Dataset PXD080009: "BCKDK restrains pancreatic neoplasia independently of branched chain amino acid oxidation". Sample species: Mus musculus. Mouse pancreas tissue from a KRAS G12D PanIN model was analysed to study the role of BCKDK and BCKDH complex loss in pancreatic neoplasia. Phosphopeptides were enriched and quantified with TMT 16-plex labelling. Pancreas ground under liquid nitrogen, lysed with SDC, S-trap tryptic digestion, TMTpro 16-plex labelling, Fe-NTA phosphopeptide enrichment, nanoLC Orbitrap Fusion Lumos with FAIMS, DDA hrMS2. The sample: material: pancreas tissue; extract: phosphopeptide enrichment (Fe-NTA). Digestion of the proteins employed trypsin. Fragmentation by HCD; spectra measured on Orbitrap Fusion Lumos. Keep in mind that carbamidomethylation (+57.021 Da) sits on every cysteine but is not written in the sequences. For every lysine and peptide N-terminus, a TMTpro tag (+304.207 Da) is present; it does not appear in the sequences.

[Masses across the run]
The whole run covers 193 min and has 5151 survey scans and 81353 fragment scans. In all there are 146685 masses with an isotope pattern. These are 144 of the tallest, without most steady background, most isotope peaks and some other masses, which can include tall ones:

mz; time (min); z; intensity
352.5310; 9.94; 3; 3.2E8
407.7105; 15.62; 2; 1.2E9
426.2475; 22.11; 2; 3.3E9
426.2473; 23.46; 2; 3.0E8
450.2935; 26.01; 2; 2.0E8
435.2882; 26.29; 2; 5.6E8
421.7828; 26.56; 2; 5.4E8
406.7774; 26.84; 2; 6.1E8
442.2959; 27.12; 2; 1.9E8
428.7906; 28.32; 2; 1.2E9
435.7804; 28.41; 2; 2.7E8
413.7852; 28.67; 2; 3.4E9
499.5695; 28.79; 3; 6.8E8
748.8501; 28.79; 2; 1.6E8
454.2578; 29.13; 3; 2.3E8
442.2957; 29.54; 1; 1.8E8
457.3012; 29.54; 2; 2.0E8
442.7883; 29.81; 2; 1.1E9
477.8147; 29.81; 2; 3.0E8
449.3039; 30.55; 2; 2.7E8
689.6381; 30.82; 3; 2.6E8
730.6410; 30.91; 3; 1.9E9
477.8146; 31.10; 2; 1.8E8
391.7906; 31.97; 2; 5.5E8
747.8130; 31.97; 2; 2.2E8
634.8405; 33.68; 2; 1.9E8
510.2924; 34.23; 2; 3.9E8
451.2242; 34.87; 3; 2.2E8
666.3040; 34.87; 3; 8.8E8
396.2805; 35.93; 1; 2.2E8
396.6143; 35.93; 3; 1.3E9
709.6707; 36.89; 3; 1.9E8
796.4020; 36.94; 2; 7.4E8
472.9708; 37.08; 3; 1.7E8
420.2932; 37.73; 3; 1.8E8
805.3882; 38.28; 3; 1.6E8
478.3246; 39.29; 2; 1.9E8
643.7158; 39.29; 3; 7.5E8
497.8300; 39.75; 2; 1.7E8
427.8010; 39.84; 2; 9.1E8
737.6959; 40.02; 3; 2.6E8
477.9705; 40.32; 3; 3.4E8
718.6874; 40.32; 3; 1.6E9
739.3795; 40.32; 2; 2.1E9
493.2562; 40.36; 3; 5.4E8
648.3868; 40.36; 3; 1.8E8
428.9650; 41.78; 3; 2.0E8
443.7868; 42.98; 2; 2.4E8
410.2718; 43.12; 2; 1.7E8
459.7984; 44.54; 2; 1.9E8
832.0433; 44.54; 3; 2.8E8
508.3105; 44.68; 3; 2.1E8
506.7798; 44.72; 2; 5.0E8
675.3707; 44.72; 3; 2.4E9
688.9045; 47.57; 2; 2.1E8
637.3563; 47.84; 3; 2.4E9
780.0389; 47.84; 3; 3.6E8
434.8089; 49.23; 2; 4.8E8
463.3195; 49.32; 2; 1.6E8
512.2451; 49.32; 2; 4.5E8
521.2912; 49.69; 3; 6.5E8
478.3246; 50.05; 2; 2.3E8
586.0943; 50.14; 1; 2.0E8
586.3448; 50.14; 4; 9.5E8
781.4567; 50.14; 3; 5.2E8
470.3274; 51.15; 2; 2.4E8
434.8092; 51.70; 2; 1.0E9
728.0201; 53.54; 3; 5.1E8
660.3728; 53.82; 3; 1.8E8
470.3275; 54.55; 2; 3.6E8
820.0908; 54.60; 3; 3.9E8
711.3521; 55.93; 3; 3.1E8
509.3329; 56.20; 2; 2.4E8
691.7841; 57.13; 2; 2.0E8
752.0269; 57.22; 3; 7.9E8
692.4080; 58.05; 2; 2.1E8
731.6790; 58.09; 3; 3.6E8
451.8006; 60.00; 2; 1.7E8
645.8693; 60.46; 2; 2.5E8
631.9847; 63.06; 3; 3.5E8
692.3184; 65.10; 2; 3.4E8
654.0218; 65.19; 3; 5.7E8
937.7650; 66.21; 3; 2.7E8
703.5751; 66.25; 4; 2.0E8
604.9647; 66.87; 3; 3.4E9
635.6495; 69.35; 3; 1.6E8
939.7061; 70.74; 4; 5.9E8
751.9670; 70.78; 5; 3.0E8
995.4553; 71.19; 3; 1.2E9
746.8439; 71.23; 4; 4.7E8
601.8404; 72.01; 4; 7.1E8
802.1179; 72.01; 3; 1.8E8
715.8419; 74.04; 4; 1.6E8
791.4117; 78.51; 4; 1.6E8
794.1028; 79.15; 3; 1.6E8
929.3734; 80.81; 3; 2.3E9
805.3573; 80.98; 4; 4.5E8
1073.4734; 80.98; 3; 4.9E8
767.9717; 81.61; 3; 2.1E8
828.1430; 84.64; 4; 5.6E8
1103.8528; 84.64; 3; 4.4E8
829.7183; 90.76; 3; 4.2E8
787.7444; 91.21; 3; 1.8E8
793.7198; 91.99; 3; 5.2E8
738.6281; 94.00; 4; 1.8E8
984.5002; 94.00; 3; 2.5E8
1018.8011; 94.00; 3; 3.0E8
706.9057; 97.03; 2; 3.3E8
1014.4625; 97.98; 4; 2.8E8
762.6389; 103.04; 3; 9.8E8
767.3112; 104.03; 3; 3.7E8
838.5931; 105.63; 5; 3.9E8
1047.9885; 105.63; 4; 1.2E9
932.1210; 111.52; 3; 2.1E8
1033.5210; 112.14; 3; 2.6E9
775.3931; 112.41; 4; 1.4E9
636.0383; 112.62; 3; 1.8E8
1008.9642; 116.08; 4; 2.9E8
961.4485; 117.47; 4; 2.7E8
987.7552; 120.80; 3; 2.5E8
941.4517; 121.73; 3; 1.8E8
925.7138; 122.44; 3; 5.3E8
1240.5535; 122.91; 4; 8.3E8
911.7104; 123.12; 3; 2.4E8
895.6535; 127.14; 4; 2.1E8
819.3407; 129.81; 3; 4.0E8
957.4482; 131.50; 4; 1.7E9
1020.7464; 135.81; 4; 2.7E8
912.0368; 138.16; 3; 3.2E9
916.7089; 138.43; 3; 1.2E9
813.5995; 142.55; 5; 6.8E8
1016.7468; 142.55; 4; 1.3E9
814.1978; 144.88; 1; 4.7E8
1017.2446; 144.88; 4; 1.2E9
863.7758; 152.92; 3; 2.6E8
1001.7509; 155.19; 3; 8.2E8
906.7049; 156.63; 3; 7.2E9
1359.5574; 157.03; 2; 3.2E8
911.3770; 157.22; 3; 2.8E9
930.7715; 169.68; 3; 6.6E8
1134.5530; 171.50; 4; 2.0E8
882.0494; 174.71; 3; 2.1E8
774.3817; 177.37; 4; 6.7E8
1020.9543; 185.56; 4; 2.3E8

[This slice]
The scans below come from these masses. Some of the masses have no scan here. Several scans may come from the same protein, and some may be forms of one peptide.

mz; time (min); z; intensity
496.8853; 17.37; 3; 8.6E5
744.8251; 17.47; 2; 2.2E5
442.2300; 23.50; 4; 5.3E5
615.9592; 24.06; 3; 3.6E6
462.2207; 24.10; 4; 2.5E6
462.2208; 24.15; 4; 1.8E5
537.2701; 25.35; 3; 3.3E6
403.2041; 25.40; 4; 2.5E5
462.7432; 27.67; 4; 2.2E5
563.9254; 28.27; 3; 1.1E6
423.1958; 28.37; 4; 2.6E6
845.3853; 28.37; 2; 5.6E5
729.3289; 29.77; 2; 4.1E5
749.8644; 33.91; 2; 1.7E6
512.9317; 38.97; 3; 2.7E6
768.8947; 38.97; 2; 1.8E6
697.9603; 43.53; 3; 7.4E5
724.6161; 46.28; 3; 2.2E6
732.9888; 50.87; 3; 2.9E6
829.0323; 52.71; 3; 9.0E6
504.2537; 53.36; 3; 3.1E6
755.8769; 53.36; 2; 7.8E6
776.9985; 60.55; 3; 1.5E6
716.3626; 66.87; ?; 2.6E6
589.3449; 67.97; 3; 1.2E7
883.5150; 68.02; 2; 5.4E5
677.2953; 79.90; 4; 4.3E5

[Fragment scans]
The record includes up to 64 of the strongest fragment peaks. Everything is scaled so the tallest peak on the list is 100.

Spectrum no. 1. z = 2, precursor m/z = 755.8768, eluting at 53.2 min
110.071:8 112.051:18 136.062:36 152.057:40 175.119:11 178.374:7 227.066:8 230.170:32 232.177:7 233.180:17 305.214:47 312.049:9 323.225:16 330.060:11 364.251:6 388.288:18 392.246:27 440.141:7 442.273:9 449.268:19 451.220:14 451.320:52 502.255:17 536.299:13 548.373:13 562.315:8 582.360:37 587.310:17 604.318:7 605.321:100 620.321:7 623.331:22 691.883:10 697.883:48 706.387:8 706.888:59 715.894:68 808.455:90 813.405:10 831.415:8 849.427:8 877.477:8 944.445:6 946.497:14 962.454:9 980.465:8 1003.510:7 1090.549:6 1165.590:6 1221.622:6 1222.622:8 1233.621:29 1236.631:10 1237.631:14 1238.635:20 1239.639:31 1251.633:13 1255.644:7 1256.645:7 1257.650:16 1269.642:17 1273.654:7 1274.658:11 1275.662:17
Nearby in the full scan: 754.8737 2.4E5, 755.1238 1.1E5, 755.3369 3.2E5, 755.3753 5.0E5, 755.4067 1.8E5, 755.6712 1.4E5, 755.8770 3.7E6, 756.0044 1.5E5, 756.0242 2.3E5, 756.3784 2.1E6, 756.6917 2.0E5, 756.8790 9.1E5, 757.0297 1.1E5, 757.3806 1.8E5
Fragment matches:
305.21 → cleaved tag
364.25 → a1
392.25 → b1
449.27 → b2
451.32 → y1
536.30 → b3
582.36 → y2
605.32 → b4-H3PO4
706.89 → precursor-H3PO4²⁺
808.46 → y4
831.42 → b6-H3PO4
877.48 → y5-H3PO4
962.45 → b7-H3PO4
Proposed sequence: SGSS(ph)PEMK
Match confidence: very high
From: Serine/arginine repetitive matrix protein 2 (Srrm2, Q8BTI8)

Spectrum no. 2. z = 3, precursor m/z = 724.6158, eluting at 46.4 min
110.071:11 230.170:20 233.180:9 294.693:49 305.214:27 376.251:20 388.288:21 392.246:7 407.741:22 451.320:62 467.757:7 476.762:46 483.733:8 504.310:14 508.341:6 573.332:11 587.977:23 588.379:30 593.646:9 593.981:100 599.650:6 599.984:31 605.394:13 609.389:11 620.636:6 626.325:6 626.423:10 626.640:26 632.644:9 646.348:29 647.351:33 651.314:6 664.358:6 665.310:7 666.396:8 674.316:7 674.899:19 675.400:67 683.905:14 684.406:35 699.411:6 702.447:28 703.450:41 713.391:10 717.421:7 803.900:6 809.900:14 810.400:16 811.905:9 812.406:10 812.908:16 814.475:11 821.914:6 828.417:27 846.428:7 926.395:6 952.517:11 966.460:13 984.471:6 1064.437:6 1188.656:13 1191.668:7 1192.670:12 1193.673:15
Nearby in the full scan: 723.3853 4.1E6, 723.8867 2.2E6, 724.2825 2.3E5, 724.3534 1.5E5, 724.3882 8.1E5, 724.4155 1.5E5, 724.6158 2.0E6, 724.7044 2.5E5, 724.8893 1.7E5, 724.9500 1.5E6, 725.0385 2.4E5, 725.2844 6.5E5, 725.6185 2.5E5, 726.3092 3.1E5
Fragment matches:
110.07 → imm(H)
294.69 → y2²⁺
305.21 → cleaved tag
376.25 → b1
407.74 → y4²⁺
451.32 → y1
504.31 → b2
573.33 → b3-H3PO4
588.38 → y2
699.41 → y3-H2O
717.42 → y3
814.48 → y4
926.40 → b6-H3PO4
Proposed sequence: AQS(ph)GT(ph)DS(ph)S(ph)PEHK
Match confidence: very high
From: Serine/arginine repetitive matrix protein 2 (Srrm2, Q8BTI8)

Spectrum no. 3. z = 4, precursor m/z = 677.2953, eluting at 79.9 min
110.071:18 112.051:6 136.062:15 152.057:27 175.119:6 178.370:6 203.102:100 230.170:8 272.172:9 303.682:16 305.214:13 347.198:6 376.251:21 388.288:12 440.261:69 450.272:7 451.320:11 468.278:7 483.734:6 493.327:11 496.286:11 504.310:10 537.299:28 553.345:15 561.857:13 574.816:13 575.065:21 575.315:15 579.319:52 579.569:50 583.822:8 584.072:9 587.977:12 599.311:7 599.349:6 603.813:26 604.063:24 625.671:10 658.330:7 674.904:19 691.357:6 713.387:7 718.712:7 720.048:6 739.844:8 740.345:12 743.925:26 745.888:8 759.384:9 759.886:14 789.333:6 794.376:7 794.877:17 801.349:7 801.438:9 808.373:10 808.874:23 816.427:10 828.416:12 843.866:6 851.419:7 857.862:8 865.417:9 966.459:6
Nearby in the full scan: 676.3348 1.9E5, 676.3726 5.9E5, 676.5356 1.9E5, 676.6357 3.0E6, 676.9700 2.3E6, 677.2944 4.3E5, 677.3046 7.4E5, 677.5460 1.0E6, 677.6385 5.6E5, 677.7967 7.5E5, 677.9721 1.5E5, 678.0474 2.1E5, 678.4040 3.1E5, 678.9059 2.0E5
Compared with scan 2, the neutral mass is about 534.33 Da heavier. The peaks in common include scan 2's b1 and b2. Moved by the same mass, divided by the ion's charge: that scan's y2²⁺ to 561.86 (y7²⁺ here), y4²⁺ to 674.90 (y9²⁺ here).
Fragment matches:
110.07 → imm(H)
175.12 → y1
272.17 → y2
305.21 → cleaved tag
376.25 → b1
440.26 → y4
450.27 → y9³⁺
493.33 → y6²⁺
504.31 → b2
553.35 → y5
561.86 → y7²⁺
674.90 → y9²⁺
Proposed sequence: AQS(ph)GT(ph)DS(ph)S(ph)PEHKIPAPR
Match confidence: high
From: Serine/arginine repetitive matrix protein 2 (Srrm2, Q8BTI8)

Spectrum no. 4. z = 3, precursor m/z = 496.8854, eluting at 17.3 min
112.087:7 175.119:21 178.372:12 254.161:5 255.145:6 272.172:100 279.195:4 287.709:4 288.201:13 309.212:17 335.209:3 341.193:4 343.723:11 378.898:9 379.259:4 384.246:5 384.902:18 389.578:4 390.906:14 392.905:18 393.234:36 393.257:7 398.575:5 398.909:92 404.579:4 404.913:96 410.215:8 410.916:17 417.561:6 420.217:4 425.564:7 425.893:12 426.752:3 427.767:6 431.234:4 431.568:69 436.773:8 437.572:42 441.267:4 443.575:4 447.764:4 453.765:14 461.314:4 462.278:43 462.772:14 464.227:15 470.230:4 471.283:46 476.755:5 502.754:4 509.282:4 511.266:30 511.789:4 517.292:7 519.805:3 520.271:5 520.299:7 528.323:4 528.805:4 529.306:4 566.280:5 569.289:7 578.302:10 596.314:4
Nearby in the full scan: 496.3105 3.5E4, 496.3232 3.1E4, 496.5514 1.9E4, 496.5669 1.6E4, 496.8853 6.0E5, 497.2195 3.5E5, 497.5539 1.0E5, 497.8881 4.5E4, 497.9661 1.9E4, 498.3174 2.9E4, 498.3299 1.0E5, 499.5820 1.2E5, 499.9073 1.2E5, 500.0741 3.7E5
Fragment matches:
112.09 → imm(R-NH3)
175.12 → y1
254.16 → y2-H2O
255.15 → y2-NH3
272.17 → y2
309.21 → b2²⁺
341.19 → y3-H3PO4
343.72 → b3-H3PO4²⁺
393.26 → b4-H3PO4²⁺
461.31 → b1
464.23 → precursor-H3PO4³⁺
476.76 → b5-H3PO4²⁺
Proposed sequence: RRS(ph)VS(ph)S(ph)PR
Match confidence: very high
From: Serine/arginine repetitive matrix protein 2 (Srrm2, Q8BTI8)

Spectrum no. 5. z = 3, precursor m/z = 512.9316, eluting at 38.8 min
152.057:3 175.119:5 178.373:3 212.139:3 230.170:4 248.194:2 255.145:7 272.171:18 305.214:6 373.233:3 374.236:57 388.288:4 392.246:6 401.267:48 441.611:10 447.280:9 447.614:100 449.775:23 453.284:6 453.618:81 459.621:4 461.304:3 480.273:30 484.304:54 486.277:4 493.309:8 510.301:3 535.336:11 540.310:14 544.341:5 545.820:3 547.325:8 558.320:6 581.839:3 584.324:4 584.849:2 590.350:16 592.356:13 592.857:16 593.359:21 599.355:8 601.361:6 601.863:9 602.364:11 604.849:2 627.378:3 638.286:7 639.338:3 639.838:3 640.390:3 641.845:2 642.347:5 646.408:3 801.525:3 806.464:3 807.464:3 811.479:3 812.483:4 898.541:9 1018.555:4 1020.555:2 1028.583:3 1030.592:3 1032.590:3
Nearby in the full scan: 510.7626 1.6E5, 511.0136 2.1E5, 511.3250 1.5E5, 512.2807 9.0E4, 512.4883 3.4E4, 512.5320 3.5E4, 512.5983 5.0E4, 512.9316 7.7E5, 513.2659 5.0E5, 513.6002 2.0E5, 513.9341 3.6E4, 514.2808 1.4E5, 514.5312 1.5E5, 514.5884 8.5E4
Fragment matches:
175.12 → y1
255.15 → y2-NH3
272.17 → y2
305.21 → cleaved tag
401.27 → y4²⁺
480.27 → precursor-H3PO4³⁺
484.30 → y6-H3PO4²⁺
584.32 → b5-H3PO4²⁺
638.29 → b3-H3PO4
801.53 → y4
Proposed sequence: S(ph)PS(ph)PKPR
Match confidence: very high
From: Serine/arginine repetitive matrix protein 2 (Srrm2, Q8BTI8)

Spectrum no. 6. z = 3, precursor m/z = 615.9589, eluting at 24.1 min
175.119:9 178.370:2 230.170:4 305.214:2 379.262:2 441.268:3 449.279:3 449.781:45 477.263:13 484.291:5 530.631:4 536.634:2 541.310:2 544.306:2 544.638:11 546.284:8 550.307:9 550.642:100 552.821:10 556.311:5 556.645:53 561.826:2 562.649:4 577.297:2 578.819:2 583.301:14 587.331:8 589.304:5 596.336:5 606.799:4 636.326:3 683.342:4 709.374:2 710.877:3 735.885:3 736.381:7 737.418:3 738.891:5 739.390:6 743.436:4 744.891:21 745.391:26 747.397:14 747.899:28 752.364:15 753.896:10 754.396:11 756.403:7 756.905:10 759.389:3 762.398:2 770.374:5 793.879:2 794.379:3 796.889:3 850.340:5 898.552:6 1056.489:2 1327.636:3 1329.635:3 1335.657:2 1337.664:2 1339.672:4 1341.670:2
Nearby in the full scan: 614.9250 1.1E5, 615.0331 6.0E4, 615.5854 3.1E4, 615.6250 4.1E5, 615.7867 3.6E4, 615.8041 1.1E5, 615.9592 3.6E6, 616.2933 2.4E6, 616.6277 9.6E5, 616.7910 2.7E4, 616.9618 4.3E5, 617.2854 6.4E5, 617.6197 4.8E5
Fragment matches:
175.12 → y1
305.21 → cleaved tag
441.27 → y5-NH3²⁺
449.78 → y5²⁺
477.26 → b2
484.29 → y6-H3PO4²⁺
546.28 → b3-H3PO4
552.82 → y7-H3PO4²⁺
583.30 → precursor-H3PO4³⁺
636.33 → y8-H3PO4²⁺
683.34 → b4-H3PO4
850.34 → b5-H3PO4
898.55 → y5
Proposed sequence: GDS(ph)HS(ph)PGHKR
Match confidence: very high
From: Serine/arginine repetitive matrix protein 2 (Srrm2, Q8BTI8)

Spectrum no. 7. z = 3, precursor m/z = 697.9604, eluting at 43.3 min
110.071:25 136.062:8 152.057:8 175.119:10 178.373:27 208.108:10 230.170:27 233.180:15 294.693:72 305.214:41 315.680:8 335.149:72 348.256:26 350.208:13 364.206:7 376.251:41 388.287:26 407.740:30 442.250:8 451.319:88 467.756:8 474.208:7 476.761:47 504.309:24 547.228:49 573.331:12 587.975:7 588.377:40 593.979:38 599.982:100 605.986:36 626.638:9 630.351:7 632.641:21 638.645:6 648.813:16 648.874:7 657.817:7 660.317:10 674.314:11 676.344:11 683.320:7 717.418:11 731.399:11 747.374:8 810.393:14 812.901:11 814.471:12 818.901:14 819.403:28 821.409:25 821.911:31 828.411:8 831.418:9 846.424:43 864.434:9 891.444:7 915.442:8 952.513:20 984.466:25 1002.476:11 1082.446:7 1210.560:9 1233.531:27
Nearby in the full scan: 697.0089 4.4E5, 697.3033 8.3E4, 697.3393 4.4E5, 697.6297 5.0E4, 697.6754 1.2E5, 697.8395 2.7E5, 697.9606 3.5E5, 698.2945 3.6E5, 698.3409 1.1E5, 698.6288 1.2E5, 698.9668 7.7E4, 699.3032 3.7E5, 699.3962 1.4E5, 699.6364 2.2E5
Compared with scan 2, the neutral mass is about 79.97 Da lighter. Shared peaks include scan 2's b1, b2, y1, y2, y2²⁺, y3, y4 and y4²⁺.
Fragment matches:
110.07 → imm(H)
294.69 → y2²⁺
305.21 → cleaved tag
348.26 → a1
350.21 → y3-H2O²⁺
376.25 → b1
407.74 → y4²⁺
442.25 → y5-H3PO4²⁺
451.32 → y1
504.31 → b2
573.33 → b3-H3PO4
588.38 → y2
630.35 → b4-H3PO4
717.42 → y3
731.40 → b5-H3PO4
814.47 → y4
846.42 → b6-H3PO4
Proposed sequence: AQS(ph)GTDS(ph)S(ph)PEHK
Match confidence: high
Lower-ranked matches: AQSGT(ph)DS(ph)S(ph)PEHK (very low)
From: Serine/arginine repetitive matrix protein 2 (Srrm2, Q8BTI8)

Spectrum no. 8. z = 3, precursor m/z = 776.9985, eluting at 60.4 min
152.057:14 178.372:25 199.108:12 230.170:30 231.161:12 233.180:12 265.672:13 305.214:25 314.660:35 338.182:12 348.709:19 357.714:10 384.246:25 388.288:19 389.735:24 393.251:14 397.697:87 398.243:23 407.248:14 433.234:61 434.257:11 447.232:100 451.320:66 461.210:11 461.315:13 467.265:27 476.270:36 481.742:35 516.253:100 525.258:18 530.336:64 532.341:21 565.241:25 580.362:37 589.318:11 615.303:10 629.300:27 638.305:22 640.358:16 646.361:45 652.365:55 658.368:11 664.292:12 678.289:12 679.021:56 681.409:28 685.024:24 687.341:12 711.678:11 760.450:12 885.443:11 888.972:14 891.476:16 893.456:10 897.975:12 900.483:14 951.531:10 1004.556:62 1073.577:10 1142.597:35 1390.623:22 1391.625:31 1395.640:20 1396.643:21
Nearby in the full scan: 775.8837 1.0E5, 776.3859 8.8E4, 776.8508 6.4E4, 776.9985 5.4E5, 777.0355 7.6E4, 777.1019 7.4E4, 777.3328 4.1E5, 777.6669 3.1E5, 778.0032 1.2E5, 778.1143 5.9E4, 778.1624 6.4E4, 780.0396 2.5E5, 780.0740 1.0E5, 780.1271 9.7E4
Fragment matches:
231.16 → b1²⁺
265.67 → b2-H3PO4²⁺
305.21 → cleaved tag
314.66 → b2²⁺
389.74 → y4²⁺
397.70 → b4-H3PO4²⁺
447.23 → b5-H3PO4²⁺
451.32 → y1
461.32 → b1
530.34 → b2-H3PO4
580.36 → y2
681.41 → y3
760.45 → y4-H2O
893.46 → b5-H3PO4
1004.56 → y6
1073.58 → y7-H3PO4
Proposed sequence: RS(ph)PS(ph)VS(ph)S(ph)PEPTEK
Match confidence: very high
From: Serine/arginine repetitive matrix protein 2 (Srrm2, Q8BTI8)

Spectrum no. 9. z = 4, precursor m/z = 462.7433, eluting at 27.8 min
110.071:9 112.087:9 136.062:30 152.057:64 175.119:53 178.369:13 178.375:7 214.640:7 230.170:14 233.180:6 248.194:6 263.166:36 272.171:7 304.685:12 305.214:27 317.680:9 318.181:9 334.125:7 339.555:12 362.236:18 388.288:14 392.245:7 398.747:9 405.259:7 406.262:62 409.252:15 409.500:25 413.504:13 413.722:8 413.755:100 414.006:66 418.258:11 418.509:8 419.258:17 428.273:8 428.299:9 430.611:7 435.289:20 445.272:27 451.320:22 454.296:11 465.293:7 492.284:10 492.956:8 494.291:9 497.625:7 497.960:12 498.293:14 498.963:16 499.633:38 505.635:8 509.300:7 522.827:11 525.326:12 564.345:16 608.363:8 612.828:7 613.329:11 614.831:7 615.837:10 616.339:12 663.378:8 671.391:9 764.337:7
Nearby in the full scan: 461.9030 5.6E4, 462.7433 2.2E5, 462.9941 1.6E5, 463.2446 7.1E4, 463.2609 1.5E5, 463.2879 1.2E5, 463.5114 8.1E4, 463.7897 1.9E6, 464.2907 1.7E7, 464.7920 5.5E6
Fragment matches:
110.07 → imm(H)
112.09 → imm(R-NH3)
175.12 → y1
214.64 → y3²⁺
263.17 → y4²⁺
304.69 → y5-H3PO4²⁺
305.21 → cleaved tag
406.26 → b1
428.27 → y3
454.30 → b3-H3PO4²⁺
522.83 → b4-H3PO4²⁺
525.33 → y4
608.36 → y5-H3PO4
613.33 → b5-H3PO4²⁺
Proposed sequence: TKS(ph)HT(ph)PPRR
Match confidence: moderate
Lower-ranked matches: T(ph)KSHT(ph)PPRR (very low)
From: Serine/arginine repetitive matrix protein 2 (Srrm2, Q8BTI8)

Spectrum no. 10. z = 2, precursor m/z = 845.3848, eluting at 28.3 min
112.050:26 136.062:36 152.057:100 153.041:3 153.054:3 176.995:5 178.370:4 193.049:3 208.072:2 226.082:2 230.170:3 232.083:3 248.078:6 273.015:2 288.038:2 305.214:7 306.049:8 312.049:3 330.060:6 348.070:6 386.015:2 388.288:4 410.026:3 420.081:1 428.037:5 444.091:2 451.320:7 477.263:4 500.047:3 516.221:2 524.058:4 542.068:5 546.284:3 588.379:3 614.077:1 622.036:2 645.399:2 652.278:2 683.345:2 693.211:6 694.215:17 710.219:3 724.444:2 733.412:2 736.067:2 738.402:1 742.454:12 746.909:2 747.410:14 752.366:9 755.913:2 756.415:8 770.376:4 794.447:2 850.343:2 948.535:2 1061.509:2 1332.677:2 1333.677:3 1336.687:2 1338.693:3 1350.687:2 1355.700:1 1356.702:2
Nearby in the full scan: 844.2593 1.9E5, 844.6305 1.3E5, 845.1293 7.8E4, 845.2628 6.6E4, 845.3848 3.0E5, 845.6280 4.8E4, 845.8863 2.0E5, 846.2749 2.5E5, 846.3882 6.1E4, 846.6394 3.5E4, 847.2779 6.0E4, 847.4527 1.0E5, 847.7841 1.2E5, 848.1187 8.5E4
Fragment matches:
305.21 → cleaved tag
451.32 → y1
477.26 → b2
546.28 → b3-H3PO4
588.38 → y2
645.40 → y3
683.35 → b4-H3PO4
724.44 → y4-H2O
742.45 → y4
850.34 → b5-H3PO4
948.54 → y6-H3PO4
Proposed sequence: GDS(ph)HS(ph)PGHK
Match confidence: high
From: Serine/arginine repetitive matrix protein 2 (Srrm2, Q8BTI8)

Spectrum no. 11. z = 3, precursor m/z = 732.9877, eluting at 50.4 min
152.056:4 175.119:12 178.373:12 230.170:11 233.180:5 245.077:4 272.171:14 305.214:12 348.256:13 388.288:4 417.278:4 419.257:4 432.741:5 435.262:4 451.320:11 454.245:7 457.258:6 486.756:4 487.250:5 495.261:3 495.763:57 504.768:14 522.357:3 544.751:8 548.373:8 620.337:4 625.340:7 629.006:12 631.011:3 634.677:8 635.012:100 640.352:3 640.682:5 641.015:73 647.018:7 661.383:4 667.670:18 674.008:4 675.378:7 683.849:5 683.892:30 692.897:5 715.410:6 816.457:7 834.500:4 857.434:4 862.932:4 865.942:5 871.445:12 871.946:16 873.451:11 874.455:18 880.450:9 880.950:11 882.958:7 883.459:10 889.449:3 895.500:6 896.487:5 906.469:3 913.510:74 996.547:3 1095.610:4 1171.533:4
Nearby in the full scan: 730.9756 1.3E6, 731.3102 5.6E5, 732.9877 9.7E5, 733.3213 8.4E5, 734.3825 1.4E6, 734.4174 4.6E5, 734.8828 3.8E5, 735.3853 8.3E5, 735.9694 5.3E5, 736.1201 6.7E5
Fragment matches:
175.12 → y1
305.21 → cleaved tag
419.26 → b1
457.26 → y9²⁺
620.34 → y6
625.34 → b3-H3PO4
816.46 → y8
895.50 → y9-H2O
896.49 → y9-NH3
913.51 → y9
996.55 → y10-H3PO4
Proposed sequence: NHS(ph)GS(ph)RT(ph)PPVALSSSR
Match confidence: high
From: Serine/arginine repetitive matrix protein 2 (Srrm2, Q8BTI8)

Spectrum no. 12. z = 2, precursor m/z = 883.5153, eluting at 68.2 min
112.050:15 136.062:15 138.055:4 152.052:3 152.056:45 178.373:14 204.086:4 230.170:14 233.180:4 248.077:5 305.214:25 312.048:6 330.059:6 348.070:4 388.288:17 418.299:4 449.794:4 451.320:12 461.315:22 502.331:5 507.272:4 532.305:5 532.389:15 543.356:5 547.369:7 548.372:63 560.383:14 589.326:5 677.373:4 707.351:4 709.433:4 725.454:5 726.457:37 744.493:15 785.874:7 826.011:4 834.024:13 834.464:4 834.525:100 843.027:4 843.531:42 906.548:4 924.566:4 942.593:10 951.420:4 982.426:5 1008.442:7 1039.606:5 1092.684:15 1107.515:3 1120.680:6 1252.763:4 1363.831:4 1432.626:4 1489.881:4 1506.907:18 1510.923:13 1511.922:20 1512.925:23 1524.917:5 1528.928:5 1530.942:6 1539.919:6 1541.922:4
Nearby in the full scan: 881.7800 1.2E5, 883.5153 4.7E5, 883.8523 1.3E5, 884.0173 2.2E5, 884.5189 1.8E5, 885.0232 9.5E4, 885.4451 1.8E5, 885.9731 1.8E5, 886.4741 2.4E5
Fragment matches:
305.21 → cleaved tag
451.32 → y1
461.32 → b1
532.39 → a2
543.36 → b2-NH3
548.37 → y2
560.38 → b2
726.46 → b4-H3PO4
744.49 → y4
834.53 → precursor-H3PO4²⁺
924.57 → b6-H3PO4
942.59 → y6
1120.68 → b8-H3PO4
Proposed sequence: RVPS(ph)PTPVPK
Match confidence: very high
From: Serine/arginine repetitive matrix protein 2 (Srrm2, Q8BTI8)

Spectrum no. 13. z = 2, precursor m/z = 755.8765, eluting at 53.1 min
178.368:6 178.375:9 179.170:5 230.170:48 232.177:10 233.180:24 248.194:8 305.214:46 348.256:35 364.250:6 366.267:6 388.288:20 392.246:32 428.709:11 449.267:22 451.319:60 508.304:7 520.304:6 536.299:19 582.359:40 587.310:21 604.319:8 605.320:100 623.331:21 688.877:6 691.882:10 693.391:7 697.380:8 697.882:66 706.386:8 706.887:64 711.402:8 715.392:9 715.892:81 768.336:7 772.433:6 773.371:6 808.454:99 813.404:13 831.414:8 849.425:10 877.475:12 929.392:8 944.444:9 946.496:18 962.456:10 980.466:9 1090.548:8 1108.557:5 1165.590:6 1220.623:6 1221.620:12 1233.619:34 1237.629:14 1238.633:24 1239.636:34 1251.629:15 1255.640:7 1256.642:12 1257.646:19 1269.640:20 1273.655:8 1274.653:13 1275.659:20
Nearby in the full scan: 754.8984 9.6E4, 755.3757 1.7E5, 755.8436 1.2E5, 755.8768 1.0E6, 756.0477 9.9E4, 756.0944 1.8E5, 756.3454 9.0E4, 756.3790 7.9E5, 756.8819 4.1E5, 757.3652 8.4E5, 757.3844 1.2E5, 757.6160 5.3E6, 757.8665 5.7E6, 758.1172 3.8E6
Same precursor as scan 1 and at about the same time. Shared peaks include scan 1's b1, b2, b3, y1, y2 and y4.
Fragment matches:
305.21 → cleaved tag
364.25 → a1
392.25 → b1
449.27 → b2
451.32 → y1
508.30 → a3
536.30 → b3
582.36 → y2
605.32 → b4-H3PO4
693.39 → y3-H2O
706.89 → precursor-H3PO4²⁺
711.40 → y3
808.45 → y4
831.41 → b6-H3PO4
877.48 → y5-H3PO4
929.39 → b6
962.46 → b7-H3PO4
Proposed sequence: SGSS(ph)PEMK
Match confidence: very high
From: Serine/arginine repetitive matrix protein 2 (Srrm2, Q8BTI8)

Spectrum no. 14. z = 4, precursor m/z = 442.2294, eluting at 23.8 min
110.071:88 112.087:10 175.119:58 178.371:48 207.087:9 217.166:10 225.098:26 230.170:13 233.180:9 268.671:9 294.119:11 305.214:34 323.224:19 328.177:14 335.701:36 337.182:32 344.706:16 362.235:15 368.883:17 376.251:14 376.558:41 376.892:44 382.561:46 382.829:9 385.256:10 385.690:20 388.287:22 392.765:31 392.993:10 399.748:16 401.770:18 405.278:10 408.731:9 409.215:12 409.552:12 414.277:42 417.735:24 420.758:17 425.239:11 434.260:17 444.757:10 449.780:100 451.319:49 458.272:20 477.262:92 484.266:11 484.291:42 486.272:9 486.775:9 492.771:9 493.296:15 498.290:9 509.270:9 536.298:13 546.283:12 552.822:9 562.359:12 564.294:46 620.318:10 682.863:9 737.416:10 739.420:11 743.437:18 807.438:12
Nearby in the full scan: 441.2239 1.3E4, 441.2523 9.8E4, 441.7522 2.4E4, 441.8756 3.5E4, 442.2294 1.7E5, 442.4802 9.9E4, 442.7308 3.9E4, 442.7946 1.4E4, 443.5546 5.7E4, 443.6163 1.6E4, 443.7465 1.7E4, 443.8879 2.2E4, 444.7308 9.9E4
Compared with scan 6, this peptide measures about 79.97 Da lighter. Shared peaks include that scan's b2, y1 and y5²⁺.
Fragment matches:
110.07 → imm(H)
112.09 → imm(R-NH3)
175.12 → y1
305.21 → cleaved tag
362.24 → b1
385.69 → b5-H3PO4²⁺
417.74 → precursor-H3PO4⁴⁺
449.78 → y5²⁺
477.26 → b2
484.29 → y6-H3PO4²⁺
536.30 → a3
546.28 → b3-H2O
552.82 → y7-H3PO4²⁺
564.29 → b3
Proposed sequence: GDSHS(ph)PGHKR
Match confidence: very high
From: Serine/arginine repetitive matrix protein 2 (Srrm2, Q8BTI8)

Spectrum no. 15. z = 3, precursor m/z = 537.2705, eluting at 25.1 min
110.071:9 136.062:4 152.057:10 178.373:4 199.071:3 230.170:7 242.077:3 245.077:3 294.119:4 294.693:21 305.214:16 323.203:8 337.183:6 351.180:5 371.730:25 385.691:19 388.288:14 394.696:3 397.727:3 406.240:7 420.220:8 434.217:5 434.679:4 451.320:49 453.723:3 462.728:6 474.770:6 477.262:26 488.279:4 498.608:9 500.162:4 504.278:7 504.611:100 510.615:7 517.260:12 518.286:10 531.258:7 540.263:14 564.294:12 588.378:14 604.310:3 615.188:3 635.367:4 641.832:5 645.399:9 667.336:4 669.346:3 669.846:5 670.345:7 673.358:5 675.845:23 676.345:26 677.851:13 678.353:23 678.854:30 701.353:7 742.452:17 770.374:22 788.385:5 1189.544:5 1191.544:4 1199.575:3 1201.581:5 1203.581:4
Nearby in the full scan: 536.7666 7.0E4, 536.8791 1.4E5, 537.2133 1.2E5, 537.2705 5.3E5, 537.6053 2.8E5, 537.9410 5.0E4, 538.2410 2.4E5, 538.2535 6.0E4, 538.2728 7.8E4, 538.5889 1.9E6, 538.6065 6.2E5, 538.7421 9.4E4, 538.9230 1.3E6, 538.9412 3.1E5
Relative to scan 10, this peptide measures about 79.97 Da lighter. Recurring here: scan 10's b2, y1, y2, y3 and y4.
Fragment matches:
110.07 → imm(H)
294.69 → y2²⁺
305.21 → cleaved tag
323.20 → y3²⁺
351.18 → b4²⁺
371.73 → y4²⁺
385.69 → b5-H3PO4²⁺
406.24 → y5-H3PO4²⁺
434.22 → b6-H3PO4²⁺
434.68 → b5²⁺
451.32 → y1
462.73 → b7-H3PO4²⁺
474.77 → y6-H3PO4²⁺
477.26 → b2
504.61 → precursor-H3PO4³⁺
518.29 → y7-H3PO4²⁺
564.29 → b3
588.38 → y2
645.40 → y3
673.36 → a4
701.35 → b4
742.45 → y4
770.37 → b5-H3PO4
Proposed sequence: GDSHS(ph)PGHK
Match confidence: very high
From: Serine/arginine repetitive matrix protein 2 (Srrm2, Q8BTI8)

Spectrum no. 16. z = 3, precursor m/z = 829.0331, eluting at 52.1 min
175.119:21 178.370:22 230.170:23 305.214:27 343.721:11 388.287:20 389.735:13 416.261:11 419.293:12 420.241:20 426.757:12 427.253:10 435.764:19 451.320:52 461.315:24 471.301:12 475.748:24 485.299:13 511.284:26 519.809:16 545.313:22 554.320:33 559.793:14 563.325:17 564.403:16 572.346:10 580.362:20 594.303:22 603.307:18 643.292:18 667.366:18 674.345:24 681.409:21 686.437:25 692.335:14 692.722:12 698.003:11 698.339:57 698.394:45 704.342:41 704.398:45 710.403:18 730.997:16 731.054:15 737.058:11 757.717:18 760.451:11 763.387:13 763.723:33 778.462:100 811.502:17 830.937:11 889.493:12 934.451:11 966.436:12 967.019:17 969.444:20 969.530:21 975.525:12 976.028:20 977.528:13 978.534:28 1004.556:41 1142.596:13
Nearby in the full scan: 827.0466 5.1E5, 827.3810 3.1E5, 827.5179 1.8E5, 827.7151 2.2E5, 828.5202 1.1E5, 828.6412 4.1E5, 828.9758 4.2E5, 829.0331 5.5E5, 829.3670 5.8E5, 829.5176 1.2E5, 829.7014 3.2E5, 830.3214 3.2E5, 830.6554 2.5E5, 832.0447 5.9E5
Against scan 8, the neutral mass is about 156.10 Da heavier. Recurring here: that scan's b1, y1, y2, y3, y4²⁺ and y6.
Fragment matches:
305.21 → cleaved tag
343.72 → b3-H3PO4²⁺
389.74 → y4²⁺
451.32 → y1
461.32 → b1
475.75 → b5-H3PO4²⁺
580.36 → y2
681.41 → y3
686.44 → b3-H3PO4
760.45 → y4-H2O
778.46 → y4
889.49 → y5-H2O
1004.56 → y6
Proposed sequence: RRS(ph)PS(ph)VS(ph)S(ph)PEPTEK
Match confidence: moderate
From: Serine/arginine repetitive matrix protein 2 (Srrm2, Q8BTI8), if the peptide is right

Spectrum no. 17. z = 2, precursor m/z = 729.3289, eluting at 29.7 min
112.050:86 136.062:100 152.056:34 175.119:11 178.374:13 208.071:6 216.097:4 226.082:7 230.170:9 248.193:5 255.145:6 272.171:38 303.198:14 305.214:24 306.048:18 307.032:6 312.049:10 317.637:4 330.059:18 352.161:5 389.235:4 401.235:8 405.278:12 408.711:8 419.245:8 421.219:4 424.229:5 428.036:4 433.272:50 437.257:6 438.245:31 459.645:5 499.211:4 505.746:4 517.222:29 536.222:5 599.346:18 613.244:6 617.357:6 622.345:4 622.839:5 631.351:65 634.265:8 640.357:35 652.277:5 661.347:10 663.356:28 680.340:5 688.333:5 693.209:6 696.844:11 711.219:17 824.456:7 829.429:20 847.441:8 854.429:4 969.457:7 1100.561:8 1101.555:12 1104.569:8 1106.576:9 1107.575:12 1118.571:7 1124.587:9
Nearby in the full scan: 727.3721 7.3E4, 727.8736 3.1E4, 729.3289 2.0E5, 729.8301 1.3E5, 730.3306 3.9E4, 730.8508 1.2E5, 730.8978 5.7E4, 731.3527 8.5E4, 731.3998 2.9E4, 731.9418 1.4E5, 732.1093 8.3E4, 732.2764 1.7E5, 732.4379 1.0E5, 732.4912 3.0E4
Fragment matches:
175.12 → y1
255.15 → y2-NH3
272.17 → y2
305.21 → cleaved tag
405.28 → a1
433.27 → b1
438.25 → y4-H3PO4
536.22 → y4
599.35 → b3-H3PO4
663.36 → y6-H3PO4
680.34 → precursor-H3PO4²⁺
824.46 → b5-H3PO4
Proposed sequence: QPS(ph)PQPS(ph)PR
Match confidence: high
From: Serine/arginine repetitive matrix protein 2 (Srrm2, Q8BTI8)

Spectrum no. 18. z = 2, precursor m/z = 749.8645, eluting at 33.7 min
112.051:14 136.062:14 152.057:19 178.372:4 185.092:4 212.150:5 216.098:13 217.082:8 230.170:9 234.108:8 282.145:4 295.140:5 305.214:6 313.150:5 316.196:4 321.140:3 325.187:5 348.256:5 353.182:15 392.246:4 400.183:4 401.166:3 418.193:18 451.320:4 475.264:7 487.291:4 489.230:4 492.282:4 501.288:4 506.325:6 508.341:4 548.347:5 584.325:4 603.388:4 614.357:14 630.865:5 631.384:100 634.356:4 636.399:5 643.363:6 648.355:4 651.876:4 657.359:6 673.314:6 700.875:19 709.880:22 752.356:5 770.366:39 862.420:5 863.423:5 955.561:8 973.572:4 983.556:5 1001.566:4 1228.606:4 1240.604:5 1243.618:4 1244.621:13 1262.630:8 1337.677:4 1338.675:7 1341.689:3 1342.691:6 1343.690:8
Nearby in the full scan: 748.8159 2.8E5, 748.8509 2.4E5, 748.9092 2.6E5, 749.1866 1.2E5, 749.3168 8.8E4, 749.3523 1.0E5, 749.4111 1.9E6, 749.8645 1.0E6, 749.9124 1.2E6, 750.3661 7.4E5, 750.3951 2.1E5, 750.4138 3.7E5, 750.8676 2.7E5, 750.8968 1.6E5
Fragment matches:
185.09 → int. PS
216.10 → y2-H2O
217.08 → y2-NH3
234.11 → y2
282.15 → int. PPS
295.14 → int. PSQ-H2O
305.21 → cleaved tag
313.15 → int. PSQ
321.14 → y3
353.18 → int. PPSA
392.25 → b1
400.18 → y4-H2O
401.17 → y4-NH3
418.19 → y4
489.23 → y5
492.28 → b7-H3PO4²⁺
548.35 → b2
584.33 → b9-H3PO4²⁺
631.38 → b3-H3PO4
648.36 → b10-H3PO4²⁺
673.31 → y7
700.88 → precursor-H3PO4²⁺
752.36 → y8-H2O
770.37 → y8
983.56 → b7-H3PO4
Proposed sequence: SRT(ph)PPSAPSQS
Match confidence: high
From: Serine/arginine repetitive matrix protein 2 (Srrm2, Q8BTI8)

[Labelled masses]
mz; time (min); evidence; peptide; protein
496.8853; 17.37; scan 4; RRS(ph)VS(ph)S(ph)PR; Srrm2
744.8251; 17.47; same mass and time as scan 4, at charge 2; RRS(ph)VS(ph)S(ph)PR; Srrm2
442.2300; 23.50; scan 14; GDSHS(ph)PGHKR; Srrm2
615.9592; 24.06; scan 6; GDS(ph)HS(ph)PGHKR; Srrm2
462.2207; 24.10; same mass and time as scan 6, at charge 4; GDS(ph)HS(ph)PGHKR; Srrm2
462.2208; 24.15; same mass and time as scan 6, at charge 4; GDS(ph)HS(ph)PGHKR; Srrm2
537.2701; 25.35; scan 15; GDSHS(ph)PGHK; Srrm2
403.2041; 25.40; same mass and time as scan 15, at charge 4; GDSHS(ph)PGHK; Srrm2
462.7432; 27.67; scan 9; TKS(ph)HT(ph)PPRR (site uncertain); Srrm2
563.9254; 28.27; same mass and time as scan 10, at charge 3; GDS(ph)HS(ph)PGHK; Srrm2
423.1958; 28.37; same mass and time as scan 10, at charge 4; GDS(ph)HS(ph)PGHK; Srrm2
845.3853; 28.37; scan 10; GDS(ph)HS(ph)PGHK; Srrm2
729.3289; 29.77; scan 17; QPS(ph)PQPS(ph)PR; Srrm2
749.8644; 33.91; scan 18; SRT(ph)PPSAPSQS; Srrm2
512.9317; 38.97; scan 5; S(ph)PS(ph)PKPR; Srrm2
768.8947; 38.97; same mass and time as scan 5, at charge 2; S(ph)PS(ph)PKPR; Srrm2
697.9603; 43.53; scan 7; AQS(ph)GTDS(ph)S(ph)PEHK (site uncertain); Srrm2
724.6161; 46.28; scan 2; AQS(ph)GT(ph)DS(ph)S(ph)PEHK; Srrm2
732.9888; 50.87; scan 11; NHS(ph)GS(ph)RT(ph)PPVALSSSR; Srrm2
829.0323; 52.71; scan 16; RRS(ph)PS(ph)VS(ph)S(ph)PEPTEK (uncertain); Srrm2, if the peptide is right
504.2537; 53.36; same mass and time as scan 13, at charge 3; SGSS(ph)PEMK; Srrm2
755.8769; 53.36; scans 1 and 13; SGSS(ph)PEMK; Srrm2
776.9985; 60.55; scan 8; RS(ph)PS(ph)VS(ph)S(ph)PEPTEK; Srrm2
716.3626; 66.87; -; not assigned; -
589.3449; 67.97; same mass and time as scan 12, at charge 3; RVPS(ph)PTPVPK; Srrm2
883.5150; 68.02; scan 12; RVPS(ph)PTPVPK; Srrm2
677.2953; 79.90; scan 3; AQS(ph)GT(ph)DS(ph)S(ph)PEHKIPAPR; Srrm2

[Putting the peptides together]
- Scans 1, 2, 3, 4, 5, 6, 7, 8, 9, 10, 11, 12, 13, 14, 15, 17 and 18: 13 peptides of Serine/arginine repetitive matrix protein 2 (Srrm2, Q8BTI8). These scans cover residues 1554-1561, 1570-1586, 1636-1644, 1682-1694, 1701-1708, 1718-1724, 2050-2065, 2360-2370, 2532-2541, 2654-2662 and 2677-2686 of its 2703 residues. Scan 16 may belong here too.